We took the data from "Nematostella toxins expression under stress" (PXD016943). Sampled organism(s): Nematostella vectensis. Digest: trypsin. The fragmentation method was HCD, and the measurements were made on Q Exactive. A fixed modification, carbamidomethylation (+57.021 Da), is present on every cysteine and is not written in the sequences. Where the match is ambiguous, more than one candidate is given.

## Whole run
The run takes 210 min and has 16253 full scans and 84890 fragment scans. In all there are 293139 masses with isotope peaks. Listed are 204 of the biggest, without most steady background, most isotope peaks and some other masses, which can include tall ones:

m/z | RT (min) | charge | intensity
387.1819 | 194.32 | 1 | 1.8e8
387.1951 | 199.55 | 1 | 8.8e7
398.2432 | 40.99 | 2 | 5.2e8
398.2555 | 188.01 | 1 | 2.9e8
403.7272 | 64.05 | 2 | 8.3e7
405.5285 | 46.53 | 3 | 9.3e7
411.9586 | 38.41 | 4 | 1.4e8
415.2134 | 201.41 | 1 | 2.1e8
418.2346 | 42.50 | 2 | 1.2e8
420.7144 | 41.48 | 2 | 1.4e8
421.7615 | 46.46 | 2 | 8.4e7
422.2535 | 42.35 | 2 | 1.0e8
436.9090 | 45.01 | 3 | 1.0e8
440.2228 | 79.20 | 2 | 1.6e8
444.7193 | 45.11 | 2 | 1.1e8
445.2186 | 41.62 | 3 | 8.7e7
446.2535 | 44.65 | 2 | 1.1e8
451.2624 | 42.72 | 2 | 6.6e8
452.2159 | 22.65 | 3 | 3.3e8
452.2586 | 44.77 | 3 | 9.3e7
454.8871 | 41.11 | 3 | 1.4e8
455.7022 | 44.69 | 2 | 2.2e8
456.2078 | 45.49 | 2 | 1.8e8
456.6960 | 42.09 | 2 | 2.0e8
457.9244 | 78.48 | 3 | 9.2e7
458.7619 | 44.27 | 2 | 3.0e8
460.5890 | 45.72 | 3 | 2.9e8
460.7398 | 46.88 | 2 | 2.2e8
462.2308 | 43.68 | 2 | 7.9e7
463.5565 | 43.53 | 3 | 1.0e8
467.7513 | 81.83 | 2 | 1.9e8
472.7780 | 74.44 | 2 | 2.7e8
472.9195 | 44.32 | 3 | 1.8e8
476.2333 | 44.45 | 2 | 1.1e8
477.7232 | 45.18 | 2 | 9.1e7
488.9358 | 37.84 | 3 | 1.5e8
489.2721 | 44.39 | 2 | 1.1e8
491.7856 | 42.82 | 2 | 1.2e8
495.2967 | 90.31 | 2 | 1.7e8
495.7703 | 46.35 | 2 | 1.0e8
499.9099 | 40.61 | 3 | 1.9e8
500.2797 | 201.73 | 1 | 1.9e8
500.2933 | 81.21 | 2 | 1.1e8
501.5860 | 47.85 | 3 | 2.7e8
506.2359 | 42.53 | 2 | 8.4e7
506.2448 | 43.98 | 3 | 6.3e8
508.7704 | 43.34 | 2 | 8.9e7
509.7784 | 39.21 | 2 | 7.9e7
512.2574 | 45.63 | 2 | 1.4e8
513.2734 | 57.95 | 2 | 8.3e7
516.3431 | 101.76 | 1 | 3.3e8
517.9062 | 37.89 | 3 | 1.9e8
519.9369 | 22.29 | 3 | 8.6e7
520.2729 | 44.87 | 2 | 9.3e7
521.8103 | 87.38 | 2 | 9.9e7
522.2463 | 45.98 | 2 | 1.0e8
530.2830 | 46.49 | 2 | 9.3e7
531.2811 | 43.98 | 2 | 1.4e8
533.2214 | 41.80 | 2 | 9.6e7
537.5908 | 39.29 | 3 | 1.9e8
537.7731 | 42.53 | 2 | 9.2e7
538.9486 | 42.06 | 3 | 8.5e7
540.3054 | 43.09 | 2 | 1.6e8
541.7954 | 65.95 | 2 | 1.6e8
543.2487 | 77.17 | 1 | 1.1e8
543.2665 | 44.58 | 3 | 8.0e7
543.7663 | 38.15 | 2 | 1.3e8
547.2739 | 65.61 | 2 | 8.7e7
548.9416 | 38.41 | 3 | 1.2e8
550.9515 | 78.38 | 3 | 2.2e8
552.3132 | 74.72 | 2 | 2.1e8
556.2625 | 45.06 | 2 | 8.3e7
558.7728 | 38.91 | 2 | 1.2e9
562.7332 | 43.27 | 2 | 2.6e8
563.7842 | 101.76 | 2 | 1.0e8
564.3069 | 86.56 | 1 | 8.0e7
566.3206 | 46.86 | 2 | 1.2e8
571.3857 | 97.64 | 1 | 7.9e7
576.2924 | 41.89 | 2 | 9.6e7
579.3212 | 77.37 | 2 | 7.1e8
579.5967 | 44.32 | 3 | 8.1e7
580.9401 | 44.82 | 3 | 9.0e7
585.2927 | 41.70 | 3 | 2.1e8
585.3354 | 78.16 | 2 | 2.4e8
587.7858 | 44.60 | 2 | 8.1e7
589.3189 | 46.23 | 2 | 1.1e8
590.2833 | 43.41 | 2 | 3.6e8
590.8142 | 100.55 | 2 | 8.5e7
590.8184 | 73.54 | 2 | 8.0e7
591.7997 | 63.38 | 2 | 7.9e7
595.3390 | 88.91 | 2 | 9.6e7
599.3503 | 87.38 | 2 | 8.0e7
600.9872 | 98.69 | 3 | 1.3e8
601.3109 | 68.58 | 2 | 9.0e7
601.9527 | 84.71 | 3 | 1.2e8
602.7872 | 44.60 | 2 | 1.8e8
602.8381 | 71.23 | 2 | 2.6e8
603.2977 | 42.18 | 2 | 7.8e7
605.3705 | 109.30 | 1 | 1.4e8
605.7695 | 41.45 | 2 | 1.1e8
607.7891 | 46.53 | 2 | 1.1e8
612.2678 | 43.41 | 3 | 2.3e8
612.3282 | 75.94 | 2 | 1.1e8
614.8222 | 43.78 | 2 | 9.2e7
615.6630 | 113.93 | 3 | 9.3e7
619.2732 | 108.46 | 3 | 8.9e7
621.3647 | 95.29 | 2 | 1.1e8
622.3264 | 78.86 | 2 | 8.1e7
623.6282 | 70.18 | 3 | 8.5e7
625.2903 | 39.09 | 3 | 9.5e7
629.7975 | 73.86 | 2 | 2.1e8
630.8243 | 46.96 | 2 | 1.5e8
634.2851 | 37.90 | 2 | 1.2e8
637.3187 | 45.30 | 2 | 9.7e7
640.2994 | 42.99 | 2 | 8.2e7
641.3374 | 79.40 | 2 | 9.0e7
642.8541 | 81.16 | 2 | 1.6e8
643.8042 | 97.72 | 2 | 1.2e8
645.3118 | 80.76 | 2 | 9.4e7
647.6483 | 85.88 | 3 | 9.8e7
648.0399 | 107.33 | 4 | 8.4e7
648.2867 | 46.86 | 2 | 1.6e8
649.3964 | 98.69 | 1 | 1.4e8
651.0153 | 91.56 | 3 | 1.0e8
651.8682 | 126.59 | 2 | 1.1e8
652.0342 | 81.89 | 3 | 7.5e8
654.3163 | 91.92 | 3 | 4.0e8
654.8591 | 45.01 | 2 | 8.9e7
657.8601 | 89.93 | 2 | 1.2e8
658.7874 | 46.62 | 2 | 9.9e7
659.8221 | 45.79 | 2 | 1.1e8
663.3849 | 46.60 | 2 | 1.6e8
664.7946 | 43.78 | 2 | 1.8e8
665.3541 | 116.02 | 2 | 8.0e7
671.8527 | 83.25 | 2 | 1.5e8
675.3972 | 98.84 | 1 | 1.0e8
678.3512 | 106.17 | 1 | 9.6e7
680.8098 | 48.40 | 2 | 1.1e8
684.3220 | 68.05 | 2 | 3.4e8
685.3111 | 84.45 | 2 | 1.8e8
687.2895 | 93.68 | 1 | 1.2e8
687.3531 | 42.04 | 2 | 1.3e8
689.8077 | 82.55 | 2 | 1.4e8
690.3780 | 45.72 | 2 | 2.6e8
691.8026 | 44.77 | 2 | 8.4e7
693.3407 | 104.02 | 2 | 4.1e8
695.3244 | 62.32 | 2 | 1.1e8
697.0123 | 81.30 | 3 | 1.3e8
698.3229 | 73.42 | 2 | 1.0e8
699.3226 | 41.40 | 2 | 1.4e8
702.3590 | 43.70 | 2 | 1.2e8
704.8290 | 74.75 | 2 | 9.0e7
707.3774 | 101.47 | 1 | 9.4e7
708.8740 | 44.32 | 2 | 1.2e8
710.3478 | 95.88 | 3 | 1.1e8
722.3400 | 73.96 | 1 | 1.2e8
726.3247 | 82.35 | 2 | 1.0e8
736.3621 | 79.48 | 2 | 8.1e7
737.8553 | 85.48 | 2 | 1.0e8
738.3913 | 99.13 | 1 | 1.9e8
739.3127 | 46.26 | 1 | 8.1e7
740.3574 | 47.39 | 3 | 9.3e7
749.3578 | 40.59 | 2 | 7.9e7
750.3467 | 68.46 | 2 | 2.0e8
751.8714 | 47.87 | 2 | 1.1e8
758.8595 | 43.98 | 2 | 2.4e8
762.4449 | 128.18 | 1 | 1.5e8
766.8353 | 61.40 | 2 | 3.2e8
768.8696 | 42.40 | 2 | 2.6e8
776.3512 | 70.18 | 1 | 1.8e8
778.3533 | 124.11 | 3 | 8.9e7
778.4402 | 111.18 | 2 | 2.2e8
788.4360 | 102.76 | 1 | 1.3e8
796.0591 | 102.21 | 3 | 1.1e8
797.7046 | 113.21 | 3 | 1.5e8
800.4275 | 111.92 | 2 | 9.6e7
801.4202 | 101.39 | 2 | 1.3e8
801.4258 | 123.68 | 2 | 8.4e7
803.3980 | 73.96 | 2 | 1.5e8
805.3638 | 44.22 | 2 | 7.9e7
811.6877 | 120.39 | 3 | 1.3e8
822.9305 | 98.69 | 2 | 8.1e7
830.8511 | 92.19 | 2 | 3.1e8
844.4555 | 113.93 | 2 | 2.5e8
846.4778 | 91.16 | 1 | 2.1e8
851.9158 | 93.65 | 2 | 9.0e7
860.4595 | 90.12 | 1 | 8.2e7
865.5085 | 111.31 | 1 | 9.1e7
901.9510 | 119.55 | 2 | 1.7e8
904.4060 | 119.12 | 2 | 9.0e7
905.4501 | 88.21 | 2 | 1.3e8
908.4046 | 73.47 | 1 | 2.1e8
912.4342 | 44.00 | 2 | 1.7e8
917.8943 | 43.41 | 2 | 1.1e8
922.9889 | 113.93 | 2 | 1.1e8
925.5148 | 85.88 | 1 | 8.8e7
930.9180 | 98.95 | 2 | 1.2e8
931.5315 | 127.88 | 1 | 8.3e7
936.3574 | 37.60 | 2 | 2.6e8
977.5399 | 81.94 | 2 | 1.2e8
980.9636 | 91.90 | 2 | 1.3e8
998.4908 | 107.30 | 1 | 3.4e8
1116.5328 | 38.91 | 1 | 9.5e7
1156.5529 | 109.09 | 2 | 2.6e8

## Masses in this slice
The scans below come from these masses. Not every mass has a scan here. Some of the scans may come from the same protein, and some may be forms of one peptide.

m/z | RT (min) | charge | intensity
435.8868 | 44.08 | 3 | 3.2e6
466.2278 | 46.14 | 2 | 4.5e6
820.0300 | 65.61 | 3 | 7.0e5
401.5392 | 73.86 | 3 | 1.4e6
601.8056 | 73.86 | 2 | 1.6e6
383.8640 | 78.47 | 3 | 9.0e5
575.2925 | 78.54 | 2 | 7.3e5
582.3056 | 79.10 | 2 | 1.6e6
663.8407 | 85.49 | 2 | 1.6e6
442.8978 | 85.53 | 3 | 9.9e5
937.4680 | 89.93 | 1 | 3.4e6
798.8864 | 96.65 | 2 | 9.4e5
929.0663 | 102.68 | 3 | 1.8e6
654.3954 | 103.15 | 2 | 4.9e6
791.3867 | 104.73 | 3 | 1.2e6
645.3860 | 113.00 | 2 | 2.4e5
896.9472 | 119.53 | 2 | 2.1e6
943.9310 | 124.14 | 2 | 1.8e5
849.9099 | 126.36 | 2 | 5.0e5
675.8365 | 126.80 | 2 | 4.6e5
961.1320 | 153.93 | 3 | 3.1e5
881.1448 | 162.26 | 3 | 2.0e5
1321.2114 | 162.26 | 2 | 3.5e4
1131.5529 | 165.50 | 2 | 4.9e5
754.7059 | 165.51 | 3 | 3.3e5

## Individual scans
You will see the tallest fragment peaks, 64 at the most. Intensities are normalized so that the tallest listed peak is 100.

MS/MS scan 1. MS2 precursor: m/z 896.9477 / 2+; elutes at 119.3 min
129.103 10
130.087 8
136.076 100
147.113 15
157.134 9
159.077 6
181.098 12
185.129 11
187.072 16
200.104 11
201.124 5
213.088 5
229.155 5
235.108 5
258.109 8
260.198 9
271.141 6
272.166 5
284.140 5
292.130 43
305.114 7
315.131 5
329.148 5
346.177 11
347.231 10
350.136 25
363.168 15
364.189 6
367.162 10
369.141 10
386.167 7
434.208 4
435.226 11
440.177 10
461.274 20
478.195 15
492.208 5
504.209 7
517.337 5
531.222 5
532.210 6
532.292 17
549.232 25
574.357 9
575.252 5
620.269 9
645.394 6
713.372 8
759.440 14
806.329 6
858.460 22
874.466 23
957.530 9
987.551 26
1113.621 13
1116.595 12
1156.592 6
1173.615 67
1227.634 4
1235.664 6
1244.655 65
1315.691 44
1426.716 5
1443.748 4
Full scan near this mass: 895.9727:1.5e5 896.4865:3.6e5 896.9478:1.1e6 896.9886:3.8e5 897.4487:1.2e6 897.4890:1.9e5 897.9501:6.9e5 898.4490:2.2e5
Peak assignments:
129.103  y1-H2O
130.087  y1-NH3
136.076  immonium Y
147.113  y1
157.134  internal AL-CO
159.077  a2
185.129  internal AL
187.072  b2
200.104  internal QA
201.124  internal SI
235.108  internal AY
258.109  internal AGE
260.198  y2
271.141  internal QAA
292.130  internal YQ
329.148  internal AAGE
347.231  y3
350.136  b3
363.168  internal AYQ
434.208  internal AYQA
461.274  y4
478.195  b4
531.222  b5-H2O
532.210  b5-NH3
549.232  b5
574.357  y5
620.269  b6
645.394  y6
713.372  y14-H2O^2
759.440  y7
806.329  b8
874.466  y8
987.551  y9
1116.595  y10
1156.592  y11-NH3
1173.615  y11
1227.634  y12-NH3
1244.655  y12
1315.691  y13
1426.716  y14-NH3
1443.748  y14
Peptide call: DAYQAAGELDNALNSIK, confident, 99%

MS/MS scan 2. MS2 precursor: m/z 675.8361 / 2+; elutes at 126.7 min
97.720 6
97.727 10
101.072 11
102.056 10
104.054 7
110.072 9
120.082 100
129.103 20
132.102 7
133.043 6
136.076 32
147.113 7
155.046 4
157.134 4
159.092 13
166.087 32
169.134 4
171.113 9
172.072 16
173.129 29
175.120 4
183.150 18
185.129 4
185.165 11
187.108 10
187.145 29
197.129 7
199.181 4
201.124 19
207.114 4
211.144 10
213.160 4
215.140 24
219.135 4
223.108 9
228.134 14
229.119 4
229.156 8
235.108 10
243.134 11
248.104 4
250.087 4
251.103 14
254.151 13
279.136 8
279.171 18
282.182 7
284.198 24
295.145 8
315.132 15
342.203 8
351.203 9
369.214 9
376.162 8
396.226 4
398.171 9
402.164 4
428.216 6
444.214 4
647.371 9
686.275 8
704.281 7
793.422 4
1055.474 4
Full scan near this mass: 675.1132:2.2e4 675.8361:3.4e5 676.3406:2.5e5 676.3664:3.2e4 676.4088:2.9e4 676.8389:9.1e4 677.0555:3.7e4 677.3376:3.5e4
Peak assignments:
102.056  immonium E
120.082  immonium F
155.046  b2-NH3
166.087  y1
172.072  b2
279.171  y2
282.182  internal PIA
369.214  internal PIAS
396.226  internal NPIA
402.164  b4
647.371  y6
686.275  b7-H2O
704.281  b7
1055.474  b11-NH3
Peptide call: GNETSTNPIASIF, likely, 80%

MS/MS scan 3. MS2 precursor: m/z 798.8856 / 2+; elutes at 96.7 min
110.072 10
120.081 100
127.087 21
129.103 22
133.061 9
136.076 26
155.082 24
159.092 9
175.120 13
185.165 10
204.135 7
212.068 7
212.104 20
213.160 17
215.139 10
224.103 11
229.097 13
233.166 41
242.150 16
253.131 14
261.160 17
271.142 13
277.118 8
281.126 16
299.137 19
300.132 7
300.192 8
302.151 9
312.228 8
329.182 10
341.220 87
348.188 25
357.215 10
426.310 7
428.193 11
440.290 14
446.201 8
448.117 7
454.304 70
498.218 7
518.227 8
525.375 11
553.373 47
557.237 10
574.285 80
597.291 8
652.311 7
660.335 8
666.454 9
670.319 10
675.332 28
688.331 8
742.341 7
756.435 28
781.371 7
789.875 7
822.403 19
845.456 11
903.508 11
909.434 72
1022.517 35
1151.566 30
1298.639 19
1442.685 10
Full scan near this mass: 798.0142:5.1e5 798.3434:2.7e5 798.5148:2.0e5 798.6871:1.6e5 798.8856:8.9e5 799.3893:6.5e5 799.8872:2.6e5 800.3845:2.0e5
Peak assignments:
120.081  immonium F
127.087  a2
129.103  y1-H2O
155.082  b2
204.135  y2
212.104  b3
261.160  y3
271.142  a4
277.118  internal FE
281.126  b4-H2O
299.137  b4
348.188  y4
428.193  b5-H2O
446.201  b5
518.227  internal PGSFE
557.237  b6-H2O
574.285  y6
660.335  a7
670.319  b7-H2O
675.332  y7
688.331  b7
789.875  prec-H2O^2
822.403  y8
909.434  y9
1022.517  y10
1151.566  y11
1298.639  y12
1442.685  y14
Peptide call: GPGSFEISFTPESGGK, confident, 99%

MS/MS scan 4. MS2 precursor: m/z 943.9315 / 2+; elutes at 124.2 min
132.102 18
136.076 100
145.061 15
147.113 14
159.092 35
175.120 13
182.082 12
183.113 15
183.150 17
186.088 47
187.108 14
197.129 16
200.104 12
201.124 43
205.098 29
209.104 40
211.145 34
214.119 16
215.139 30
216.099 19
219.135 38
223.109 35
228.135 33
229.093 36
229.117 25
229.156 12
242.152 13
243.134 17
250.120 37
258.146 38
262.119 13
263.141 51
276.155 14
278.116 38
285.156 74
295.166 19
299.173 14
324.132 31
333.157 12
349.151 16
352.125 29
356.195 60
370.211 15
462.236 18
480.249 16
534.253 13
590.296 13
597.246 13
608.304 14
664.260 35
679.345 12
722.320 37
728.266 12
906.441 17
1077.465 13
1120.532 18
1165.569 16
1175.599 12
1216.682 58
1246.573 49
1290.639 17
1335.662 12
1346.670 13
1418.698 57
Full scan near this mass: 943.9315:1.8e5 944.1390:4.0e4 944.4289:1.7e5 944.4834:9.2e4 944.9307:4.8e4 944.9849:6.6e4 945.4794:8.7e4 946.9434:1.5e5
Peak assignments:
132.102  y1
136.076  immonium Y
201.124  y2-H2O
219.135  y2
250.120  a2
258.146  y3-H2O
262.119  internal GFG
276.155  y3
278.116  b2
333.157  internal QGF
349.151  internal GFGS
370.211  internal LAQG
462.236  y5-H2O
480.249  y5
590.296  y6-H2O
608.304  y6
664.260  b6
679.345  y7
Peptide call: NYDGDVQSDTLAQGFGSL, probable, 90%

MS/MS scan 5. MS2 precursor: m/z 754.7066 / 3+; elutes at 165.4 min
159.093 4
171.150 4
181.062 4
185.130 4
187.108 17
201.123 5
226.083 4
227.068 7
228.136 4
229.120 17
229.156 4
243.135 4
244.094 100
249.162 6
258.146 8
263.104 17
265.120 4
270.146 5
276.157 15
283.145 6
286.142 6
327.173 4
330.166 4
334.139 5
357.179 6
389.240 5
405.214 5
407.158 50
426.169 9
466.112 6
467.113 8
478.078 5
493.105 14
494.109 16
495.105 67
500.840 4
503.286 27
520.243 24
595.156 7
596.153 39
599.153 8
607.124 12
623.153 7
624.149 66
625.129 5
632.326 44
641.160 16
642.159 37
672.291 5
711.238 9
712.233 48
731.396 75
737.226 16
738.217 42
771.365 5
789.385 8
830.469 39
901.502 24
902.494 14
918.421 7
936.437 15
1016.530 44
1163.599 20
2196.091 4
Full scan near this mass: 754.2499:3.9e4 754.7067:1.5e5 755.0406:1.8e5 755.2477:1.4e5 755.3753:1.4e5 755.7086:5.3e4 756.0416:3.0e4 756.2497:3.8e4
Peak assignments:
201.123  internal LS
226.083  b2-H2O
227.068  b2-NH3
228.136  internal NL
229.120  internal VE
243.135  internal LE
244.094  b2
258.146  y2-H2O
263.104  internal FD
276.157  y2
286.142  internal DAV
330.166  internal TVE
334.139  internal FDA
357.179  internal ENL
389.240  y3
405.214  internal QYL
407.158  b3
426.169  internal YFD
503.286  y4
520.243  b4
632.326  y5
731.396  y6
789.385  b7-H2O
830.469  y7
901.502  y8
918.421  b8-H2O
936.437  b8
1016.530  y9
1163.599  y10
Peptide call: DQYLSTVEYFDAVVENLEK, confident, 99%

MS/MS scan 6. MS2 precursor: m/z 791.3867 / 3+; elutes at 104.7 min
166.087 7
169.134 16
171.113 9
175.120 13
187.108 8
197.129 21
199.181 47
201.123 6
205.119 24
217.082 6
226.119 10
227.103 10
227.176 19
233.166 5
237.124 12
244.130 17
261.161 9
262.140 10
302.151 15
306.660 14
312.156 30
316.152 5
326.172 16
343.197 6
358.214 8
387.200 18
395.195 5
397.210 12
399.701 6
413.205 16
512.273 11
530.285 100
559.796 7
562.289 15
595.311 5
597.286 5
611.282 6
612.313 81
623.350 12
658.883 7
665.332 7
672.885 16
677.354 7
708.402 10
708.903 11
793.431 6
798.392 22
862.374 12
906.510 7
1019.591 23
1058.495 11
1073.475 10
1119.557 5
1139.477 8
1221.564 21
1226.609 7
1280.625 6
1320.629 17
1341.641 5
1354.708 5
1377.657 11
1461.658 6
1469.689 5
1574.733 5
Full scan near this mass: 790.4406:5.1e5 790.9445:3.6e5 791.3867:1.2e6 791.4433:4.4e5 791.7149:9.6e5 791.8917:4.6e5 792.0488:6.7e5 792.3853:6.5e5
Peak assignments:
175.120  y1
199.181  a2
227.176  b2
306.660  y5^2
316.152  internal SEV
387.200  y3
399.701  y6^2
612.313  y5
798.392  y6
1073.475  y18^2
1461.658  b13
1574.733  b14
Peptide call: IIDDSEVMKEDDALWPQPDR, probable, 90%

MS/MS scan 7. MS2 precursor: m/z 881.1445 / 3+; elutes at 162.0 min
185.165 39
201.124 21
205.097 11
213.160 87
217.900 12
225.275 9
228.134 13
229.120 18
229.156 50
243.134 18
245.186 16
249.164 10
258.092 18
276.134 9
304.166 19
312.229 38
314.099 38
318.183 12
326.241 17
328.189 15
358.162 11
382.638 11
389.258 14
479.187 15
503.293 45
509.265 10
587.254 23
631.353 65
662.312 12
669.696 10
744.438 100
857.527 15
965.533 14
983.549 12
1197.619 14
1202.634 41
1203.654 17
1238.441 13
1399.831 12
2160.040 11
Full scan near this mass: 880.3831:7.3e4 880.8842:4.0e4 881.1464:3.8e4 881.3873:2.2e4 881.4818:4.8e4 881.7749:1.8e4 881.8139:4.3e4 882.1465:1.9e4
Peak assignments:
185.165  a2
201.124  internal LD-CO
213.160  b2
229.120  internal LD
243.134  internal LE
312.229  b3
328.189  internal VLD
358.162  internal LDE
389.258  y3
503.293  y4
631.353  y5
744.438  y6
857.527  y7
965.533  b10-H2O
983.549  b10
1197.619  b12
1202.634  y10
Peptide call: VLVLDEATAAVDLETDELIQNTIR, probable, 90%

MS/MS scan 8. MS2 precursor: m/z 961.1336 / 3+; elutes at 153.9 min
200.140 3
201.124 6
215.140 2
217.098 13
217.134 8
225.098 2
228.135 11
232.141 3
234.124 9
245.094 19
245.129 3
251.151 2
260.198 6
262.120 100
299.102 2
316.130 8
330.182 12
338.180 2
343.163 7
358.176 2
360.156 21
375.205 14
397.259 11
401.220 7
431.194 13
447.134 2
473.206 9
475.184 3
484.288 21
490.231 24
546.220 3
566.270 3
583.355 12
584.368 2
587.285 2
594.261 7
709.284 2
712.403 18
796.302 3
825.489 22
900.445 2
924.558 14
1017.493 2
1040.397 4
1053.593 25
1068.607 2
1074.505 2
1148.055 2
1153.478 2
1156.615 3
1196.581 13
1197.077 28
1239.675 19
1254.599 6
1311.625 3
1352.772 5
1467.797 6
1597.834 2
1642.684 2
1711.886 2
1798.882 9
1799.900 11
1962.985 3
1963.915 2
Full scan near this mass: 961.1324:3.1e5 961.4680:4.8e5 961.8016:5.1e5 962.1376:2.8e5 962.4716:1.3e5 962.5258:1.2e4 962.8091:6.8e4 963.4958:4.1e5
Peak assignments:
200.140  internal NL-CO
217.134  internal PF-CO
225.098  internal SH
228.135  internal NL
234.124  a2
245.094  b2-NH3
245.129  internal PF
251.151  internal HL
260.198  y2
262.120  b2
316.130  internal WE
343.163  internal NLD
358.176  b3-NH3
360.156  internal DPF
375.205  b3
397.259  y3
431.194  internal PFDA
473.206  b4-NH3
475.184  internal DPFD
484.288  y4
490.231  b4
583.355  y5
587.285  b5
594.261  internal PFDAY
712.403  y6
825.489  y7
924.558  y8
1053.593  y9
1074.505  y18^2
1148.055  y19^2
1153.478  b10-NH3
1196.581  y20^2
1197.077  y20^2 M+1
1239.675  y10
1352.772  y11
1467.797  y12
1642.684  b14
1711.886  y14
1798.882  y15
1799.900  y15 M+1
Peptide call: FNLDPFDAYSDEDLWEVLEVSHLK, confident, 99%

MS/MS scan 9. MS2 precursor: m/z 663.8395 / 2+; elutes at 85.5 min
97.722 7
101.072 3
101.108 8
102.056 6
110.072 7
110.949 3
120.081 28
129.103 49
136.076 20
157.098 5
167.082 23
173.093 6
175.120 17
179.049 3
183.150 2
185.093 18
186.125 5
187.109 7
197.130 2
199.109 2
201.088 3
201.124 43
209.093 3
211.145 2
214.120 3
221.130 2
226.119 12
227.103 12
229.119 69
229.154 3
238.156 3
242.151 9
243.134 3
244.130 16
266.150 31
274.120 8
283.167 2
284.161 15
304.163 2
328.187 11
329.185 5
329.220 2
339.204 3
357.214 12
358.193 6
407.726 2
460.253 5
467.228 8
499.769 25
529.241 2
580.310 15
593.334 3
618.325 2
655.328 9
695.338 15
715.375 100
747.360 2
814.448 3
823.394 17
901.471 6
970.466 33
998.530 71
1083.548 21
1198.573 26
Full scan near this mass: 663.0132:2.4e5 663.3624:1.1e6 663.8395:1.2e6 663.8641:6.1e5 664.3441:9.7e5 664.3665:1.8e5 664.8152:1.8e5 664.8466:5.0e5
Peak assignments:
101.072  immonium Q
101.108  a1
102.056  immonium E
120.081  immonium F
136.076  immonium Y
175.120  y1
226.119  b2-H2O
227.103  b2-NH3
244.130  b2
304.163  y2
329.220  a3
339.204  b3-H2O
357.214  b3
467.228  y3
580.310  y4
655.328  prec-NH3^2
695.338  y5
747.360  b6
823.394  y6
970.466  y7
1083.548  y8
1198.573  y9
Peptide call: KDIFQDIYER, confident, 99%

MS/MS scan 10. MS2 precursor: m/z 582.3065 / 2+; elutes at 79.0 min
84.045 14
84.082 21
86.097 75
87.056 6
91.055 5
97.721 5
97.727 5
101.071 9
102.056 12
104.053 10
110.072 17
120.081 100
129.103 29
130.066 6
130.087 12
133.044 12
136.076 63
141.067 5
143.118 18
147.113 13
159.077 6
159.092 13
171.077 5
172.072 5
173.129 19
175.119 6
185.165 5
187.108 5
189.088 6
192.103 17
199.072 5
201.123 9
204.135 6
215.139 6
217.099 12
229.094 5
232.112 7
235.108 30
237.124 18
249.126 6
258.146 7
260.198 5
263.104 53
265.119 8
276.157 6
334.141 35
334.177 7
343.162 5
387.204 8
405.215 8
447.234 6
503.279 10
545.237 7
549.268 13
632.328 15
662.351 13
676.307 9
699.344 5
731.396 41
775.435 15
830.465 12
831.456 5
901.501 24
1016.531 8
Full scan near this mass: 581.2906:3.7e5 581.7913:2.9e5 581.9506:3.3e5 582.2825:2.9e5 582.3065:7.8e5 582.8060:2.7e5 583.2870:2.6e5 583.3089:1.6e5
Compared with scan 5, the neutral mass is about 1098.50 Da lighter. Shared peaks include scan 5's y2, y4, y5, y6, y7, y8 and y9.
Peak assignments:
84.045  immonium E-H2O
84.082  immonium K-NH3
86.097  immonium L/I
87.056  immonium N
102.056  immonium E
120.081  immonium F
129.103  y1-H2O
130.087  y1-NH3
147.113  y1
235.108  a2
258.146  y2-H2O
263.104  b2
276.157  y2
334.141  b3
343.162  internal VEN
503.279  y4
632.328  y5
731.396  y6
830.465  y7
901.501  y8
1016.531  y9
Peptide call: FDAVVENLEK, confident, 99%

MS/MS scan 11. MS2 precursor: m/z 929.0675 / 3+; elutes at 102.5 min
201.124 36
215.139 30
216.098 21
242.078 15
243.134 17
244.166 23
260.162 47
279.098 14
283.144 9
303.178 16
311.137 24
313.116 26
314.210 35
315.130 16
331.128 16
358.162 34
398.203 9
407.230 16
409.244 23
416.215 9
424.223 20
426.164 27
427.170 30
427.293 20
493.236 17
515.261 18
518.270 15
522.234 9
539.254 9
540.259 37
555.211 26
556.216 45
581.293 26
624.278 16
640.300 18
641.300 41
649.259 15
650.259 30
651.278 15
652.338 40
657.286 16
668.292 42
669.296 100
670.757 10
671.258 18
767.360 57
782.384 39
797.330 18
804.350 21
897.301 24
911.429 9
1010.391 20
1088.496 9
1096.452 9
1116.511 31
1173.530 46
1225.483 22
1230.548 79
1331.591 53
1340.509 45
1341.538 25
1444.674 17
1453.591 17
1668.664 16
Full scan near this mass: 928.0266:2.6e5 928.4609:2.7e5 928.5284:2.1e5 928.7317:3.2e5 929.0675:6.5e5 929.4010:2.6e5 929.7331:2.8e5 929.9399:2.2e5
Peak assignments:
216.098  internal TGG
242.078  b3-H2O
313.116  b4-H2O
331.128  b4
358.162  internal EDL
409.244  y3
581.293  y5
652.338  y6
657.286  y12-H2O^2
670.757  b14^2
671.258  b14^2 M+1
767.360  y7
797.330  b17-H2O^2
1096.452  b12
1116.511  y9
1173.530  y10
1225.483  b13
1230.548  y11
1331.591  y12
1340.509  b14
1444.674  y13
1453.591  b15
1668.664  b18
Peptide call: GDSALGDHGDNGEDLTGGWYDAGDYVK as its M+1 isotope, probable, 90%

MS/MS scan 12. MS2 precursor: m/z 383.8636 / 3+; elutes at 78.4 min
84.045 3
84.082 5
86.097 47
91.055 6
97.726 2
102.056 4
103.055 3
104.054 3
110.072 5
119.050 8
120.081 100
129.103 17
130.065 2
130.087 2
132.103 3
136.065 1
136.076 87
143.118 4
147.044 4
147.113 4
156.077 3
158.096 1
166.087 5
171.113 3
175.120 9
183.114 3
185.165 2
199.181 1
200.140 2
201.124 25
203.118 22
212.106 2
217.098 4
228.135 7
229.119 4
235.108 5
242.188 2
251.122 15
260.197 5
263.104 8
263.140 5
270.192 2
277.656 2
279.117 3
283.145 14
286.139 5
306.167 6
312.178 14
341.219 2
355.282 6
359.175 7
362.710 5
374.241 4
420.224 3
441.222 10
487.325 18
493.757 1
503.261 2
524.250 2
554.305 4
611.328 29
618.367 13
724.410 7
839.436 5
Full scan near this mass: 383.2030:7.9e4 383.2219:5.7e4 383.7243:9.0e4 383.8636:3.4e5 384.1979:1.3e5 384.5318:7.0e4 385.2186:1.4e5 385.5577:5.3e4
Peak assignments:
84.045  immonium E-H2O
86.097  immonium L/I
102.056  immonium E
110.072  immonium H
120.081  immonium F
136.076  immonium Y
143.118  internal LG-CO
171.113  internal LG
175.120  y1
201.124  internal DL-CO
229.119  internal DL
235.108  internal FD-CO
263.104  internal FD
277.656  y4^2
283.145  a2
286.139  internal DLG
306.167  y5^2
312.178  y2
362.710  y6^2
420.224  y7^2
441.222  y3
493.757  y8^2
554.305  y4
611.328  y5
724.410  y6
839.436  y7
Peptide call: YFDLGLEHR, confident, 99%

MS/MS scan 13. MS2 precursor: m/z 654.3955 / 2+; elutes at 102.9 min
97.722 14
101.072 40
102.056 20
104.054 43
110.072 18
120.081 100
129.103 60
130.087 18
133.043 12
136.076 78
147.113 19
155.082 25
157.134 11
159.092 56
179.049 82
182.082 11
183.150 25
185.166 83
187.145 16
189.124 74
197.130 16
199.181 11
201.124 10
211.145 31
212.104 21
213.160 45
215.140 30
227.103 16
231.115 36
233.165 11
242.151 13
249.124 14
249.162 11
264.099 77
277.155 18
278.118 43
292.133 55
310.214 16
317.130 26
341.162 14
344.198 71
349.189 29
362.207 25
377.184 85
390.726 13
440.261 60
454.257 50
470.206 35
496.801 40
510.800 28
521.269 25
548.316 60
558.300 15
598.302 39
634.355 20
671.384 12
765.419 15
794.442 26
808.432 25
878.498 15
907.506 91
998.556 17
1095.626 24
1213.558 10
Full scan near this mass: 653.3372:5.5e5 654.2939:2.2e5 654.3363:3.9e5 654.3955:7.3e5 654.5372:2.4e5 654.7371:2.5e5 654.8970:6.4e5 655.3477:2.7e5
Peak assignments:
102.056  immonium E
159.092  immonium W
185.166  a2
189.124  y2
213.160  b2
310.214  b3
341.162  internal PGW
454.257  b8^2
470.206  internal PGWE
510.800  b9^2
548.316  y10^2
598.302  internal PGWEK
907.506  b8
1095.626  y10
Peptide call: LVPGWEKPIVIG, possible, 45%

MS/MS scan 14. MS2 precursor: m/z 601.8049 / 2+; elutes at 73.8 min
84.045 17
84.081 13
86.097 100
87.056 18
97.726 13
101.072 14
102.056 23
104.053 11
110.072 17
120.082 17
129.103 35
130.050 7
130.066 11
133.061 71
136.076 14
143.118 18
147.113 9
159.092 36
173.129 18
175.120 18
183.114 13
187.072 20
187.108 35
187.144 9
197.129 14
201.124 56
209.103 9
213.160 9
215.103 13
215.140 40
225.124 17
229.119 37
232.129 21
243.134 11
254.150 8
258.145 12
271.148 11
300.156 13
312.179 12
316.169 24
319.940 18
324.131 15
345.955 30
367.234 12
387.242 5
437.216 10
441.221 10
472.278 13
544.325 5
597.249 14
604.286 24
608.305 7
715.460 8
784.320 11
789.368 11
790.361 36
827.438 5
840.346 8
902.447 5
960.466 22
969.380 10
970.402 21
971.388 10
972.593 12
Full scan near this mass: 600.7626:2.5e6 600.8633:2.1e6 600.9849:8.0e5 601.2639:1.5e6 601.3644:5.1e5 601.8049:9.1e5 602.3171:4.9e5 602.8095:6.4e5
Peak assignments:
84.045  immonium E-H2O
86.097  immonium L/I
102.056  a1
110.072  immonium H
136.076  immonium Y
159.092  immonium W
175.120  y1
215.140  a2
225.124  b2-H2O
243.134  b2
300.156  b3
312.179  y2
441.221  y3
604.286  y4
790.361  y5
960.466  y7
Peptide call: ELGIWYEHR, confident, 99%

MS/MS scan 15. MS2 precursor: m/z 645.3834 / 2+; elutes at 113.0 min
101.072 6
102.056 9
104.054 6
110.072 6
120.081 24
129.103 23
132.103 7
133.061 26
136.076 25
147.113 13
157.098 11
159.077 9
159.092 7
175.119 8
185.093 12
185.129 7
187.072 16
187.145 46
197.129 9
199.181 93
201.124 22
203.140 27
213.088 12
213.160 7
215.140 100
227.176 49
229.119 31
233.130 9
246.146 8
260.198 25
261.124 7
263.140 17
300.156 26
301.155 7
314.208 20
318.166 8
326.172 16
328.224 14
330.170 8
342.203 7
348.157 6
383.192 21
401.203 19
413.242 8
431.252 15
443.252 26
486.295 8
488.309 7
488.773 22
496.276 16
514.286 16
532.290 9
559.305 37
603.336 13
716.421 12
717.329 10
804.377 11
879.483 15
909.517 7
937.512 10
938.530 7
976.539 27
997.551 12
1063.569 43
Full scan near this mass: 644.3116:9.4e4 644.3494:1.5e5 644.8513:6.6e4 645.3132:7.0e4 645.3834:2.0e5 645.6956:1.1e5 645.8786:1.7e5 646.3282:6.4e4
Peak assignments:
129.103  y1-H2O
136.076  immonium Y
147.113  y1
199.181  a2
227.176  b2
260.198  y2
314.208  b3
342.203  internal LDL
348.157  internal SPY
488.309  y4
488.773  y8^2
532.290  y9^2
603.336  y5
716.421  y6
879.483  y7
976.539  y8
1063.569  y9
Peptide call: LISPYLDLDIK, probable, 90%

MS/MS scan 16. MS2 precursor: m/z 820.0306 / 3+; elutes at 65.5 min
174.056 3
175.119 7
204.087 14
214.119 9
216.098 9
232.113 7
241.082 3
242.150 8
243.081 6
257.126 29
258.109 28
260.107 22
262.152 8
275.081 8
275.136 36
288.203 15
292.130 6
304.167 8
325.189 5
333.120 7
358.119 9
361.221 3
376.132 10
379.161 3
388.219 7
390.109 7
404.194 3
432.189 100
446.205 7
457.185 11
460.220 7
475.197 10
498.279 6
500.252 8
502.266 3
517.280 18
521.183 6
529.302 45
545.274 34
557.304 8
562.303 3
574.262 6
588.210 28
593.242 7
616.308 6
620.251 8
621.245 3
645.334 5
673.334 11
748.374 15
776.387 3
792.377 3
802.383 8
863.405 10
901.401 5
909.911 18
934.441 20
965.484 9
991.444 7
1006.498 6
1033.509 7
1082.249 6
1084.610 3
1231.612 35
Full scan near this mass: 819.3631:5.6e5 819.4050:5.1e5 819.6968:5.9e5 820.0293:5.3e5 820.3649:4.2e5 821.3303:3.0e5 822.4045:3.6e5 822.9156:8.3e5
Peak assignments:
175.119  y1
232.113  a2
260.107  b2
262.152  y2
358.119  internal CNT-H2O
361.221  y3
376.132  internal CNT
379.161  internal NTY
390.109  internal CND
457.185  b4-H2O
475.197  b4
498.279  y4
588.210  internal PTCND
616.308  y11^2
620.251  b5-H2O
748.374  y6
863.405  y7
901.401  y16-NH3^2
909.911  y16^2
934.441  y8
991.444  y17^2
1033.509  y9
1231.612  y11
Peptide call: VCNTYPTCNDPTVADSYHVSR as its M+2 isotope, confident, 99%

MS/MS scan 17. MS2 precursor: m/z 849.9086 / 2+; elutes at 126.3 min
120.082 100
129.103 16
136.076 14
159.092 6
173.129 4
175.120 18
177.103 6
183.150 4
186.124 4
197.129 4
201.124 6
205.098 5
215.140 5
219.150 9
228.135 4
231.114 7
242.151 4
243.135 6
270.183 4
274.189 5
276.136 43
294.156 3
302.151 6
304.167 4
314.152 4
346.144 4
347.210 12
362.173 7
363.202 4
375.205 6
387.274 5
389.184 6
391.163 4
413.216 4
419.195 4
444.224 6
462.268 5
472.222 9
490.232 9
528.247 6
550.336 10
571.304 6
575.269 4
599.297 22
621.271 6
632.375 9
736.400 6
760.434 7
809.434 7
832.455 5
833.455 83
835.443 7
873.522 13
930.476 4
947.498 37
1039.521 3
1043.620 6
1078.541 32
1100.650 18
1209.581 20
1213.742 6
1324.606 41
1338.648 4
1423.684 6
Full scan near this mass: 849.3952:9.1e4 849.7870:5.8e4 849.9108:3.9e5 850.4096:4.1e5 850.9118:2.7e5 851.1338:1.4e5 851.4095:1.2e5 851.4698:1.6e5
Peak assignments:
120.082  immonium F
136.076  immonium Y
175.120  y1
177.103  internal GF-CO
205.098  internal GF
274.189  y2
276.136  b3
304.167  internal GFV
346.144  internal VDM
347.210  a4
362.173  internal FVD
375.205  b4
387.274  y3
419.195  internal GFVD
472.222  b5-H2O
490.232  b5
550.336  y4
621.271  b6
736.400  y6
833.455  y7
930.476  y8-NH3
947.498  y8
1078.541  y9
1209.581  y10
1324.606  y11
1423.684  y12
Peptide call: AGFVDMMNPGEYLVR, confident, 99%

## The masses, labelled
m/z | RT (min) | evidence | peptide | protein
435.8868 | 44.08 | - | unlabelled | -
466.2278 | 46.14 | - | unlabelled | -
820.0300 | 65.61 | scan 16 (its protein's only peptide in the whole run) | VCNTYPTCNDPTVADSYHVSR as its M+2 isotope | Uncharacterized protein (A7S650) (rests on one peptide)
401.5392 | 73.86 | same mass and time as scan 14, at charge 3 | ELGIWYEHR | Isocitrate dehydrogenase [NADP] (A7S2F7)
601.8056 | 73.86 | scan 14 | ELGIWYEHR | Isocitrate dehydrogenase [NADP] (A7S2F7)
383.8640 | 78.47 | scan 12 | YFDLGLEHR | Isocitrate dehydrogenase [NADP] (A7S2F7)
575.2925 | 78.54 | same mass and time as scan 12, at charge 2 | YFDLGLEHR | Isocitrate dehydrogenase [NADP] (A7S2F7)
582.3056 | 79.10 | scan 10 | FDAVVENLEK | Isocitrate dehydrogenase [NADP] (A7S2F7)
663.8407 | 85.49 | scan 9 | KDIFQDIYER | Isocitrate dehydrogenase [NADP] (A7S2F7)
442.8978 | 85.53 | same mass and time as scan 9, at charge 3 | KDIFQDIYER | Isocitrate dehydrogenase [NADP] (A7S2F7)
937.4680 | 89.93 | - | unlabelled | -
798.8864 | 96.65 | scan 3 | GPGSFEISFTPESGGK | Isocitrate dehydrogenase [NADP] (A7S2F7)
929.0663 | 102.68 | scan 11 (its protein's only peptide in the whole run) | GDSALGDHGDNGEDLTGGWYDAGDYVK as its M+1 isotope | Endoglucanase (A7RJE2) (rests on one peptide)
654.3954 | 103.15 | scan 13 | LVPGWEKPIVIG (only a guess) | Isocitrate dehydrogenase [NADP] (A7S2F7), if the peptide is right
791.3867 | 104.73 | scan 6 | IIDDSEVMKEDDALWPQPDR | Uncharacterized protein (A7RP78)
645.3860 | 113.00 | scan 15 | LISPYLDLDIK | Isocitrate dehydrogenase [NADP] (A7S2F7)
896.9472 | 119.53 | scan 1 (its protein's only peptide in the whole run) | DAYQAAGELDNALNSIK | Endoglucanase (A7RJE2) (rests on one peptide)
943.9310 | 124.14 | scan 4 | NYDGDVQSDTLAQGFGSL | Isocitrate dehydrogenase [NADP] (A7S2F7)
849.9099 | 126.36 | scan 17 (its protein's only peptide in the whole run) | AGFVDMMNPGEYLVR | Uncharacterized protein (A7S650) (rests on one peptide)
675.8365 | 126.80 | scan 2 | GNETSTNPIASIF (uncertain) | Isocitrate dehydrogenase [NADP] (A7S2F7), if the peptide is right
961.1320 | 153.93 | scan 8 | FNLDPFDAYSDEDLWEVLEVSHLK | ABC-type glutathione-S-conjugate transporter (A7SII0)
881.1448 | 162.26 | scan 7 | VLVLDEATAAVDLETDELIQNTIR | ABC-type glutathione-S-conjugate transporter (A7SII0)
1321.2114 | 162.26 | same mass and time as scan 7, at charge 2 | VLVLDEATAAVDLETDELIQNTIR | ABC-type glutathione-S-conjugate transporter (A7SII0)
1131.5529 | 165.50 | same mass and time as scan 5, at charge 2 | DQYLSTVEYFDAVVENLEK | Isocitrate dehydrogenase [NADP] (A7S2F7)
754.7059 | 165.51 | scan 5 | DQYLSTVEYFDAVVENLEK | Isocitrate dehydrogenase [NADP] (A7S2F7)

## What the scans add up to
- Scans 1 and 11: 2 peptides of Endoglucanase (NEMVEDRAFT_v1g83869, A7RJE2). These scans cover residues 32-58 and 79-95 of its 432 residues.
- Scans 3, 4, 5, 9, 10, 12, 14 and 15: 8 peptides of Isocitrate dehydrogenase [NADP] (NEMVEDRAFT_v1g205753, A7S2F7). These scans cover residues 13-32, 131-146, 206-215, 223-231, 253-270 and 371-389 of its 392 residues. Scans 2 and 13 may belong here too.
- Scans 7 and 8: 2 peptides of ABC-type glutathione-S-conjugate transporter (NEMVEDRAFT_v1g190171, A7SII0). These scans cover residues 1077-1100 and 1141-1164 of its 1222 residues.
- Scans 16 and 17: 2 peptides of Uncharacterized protein (NEMVEDRAFT_v1g243138, A7S650). These scans cover residues 110-130 and 143-157 of its 229 residues.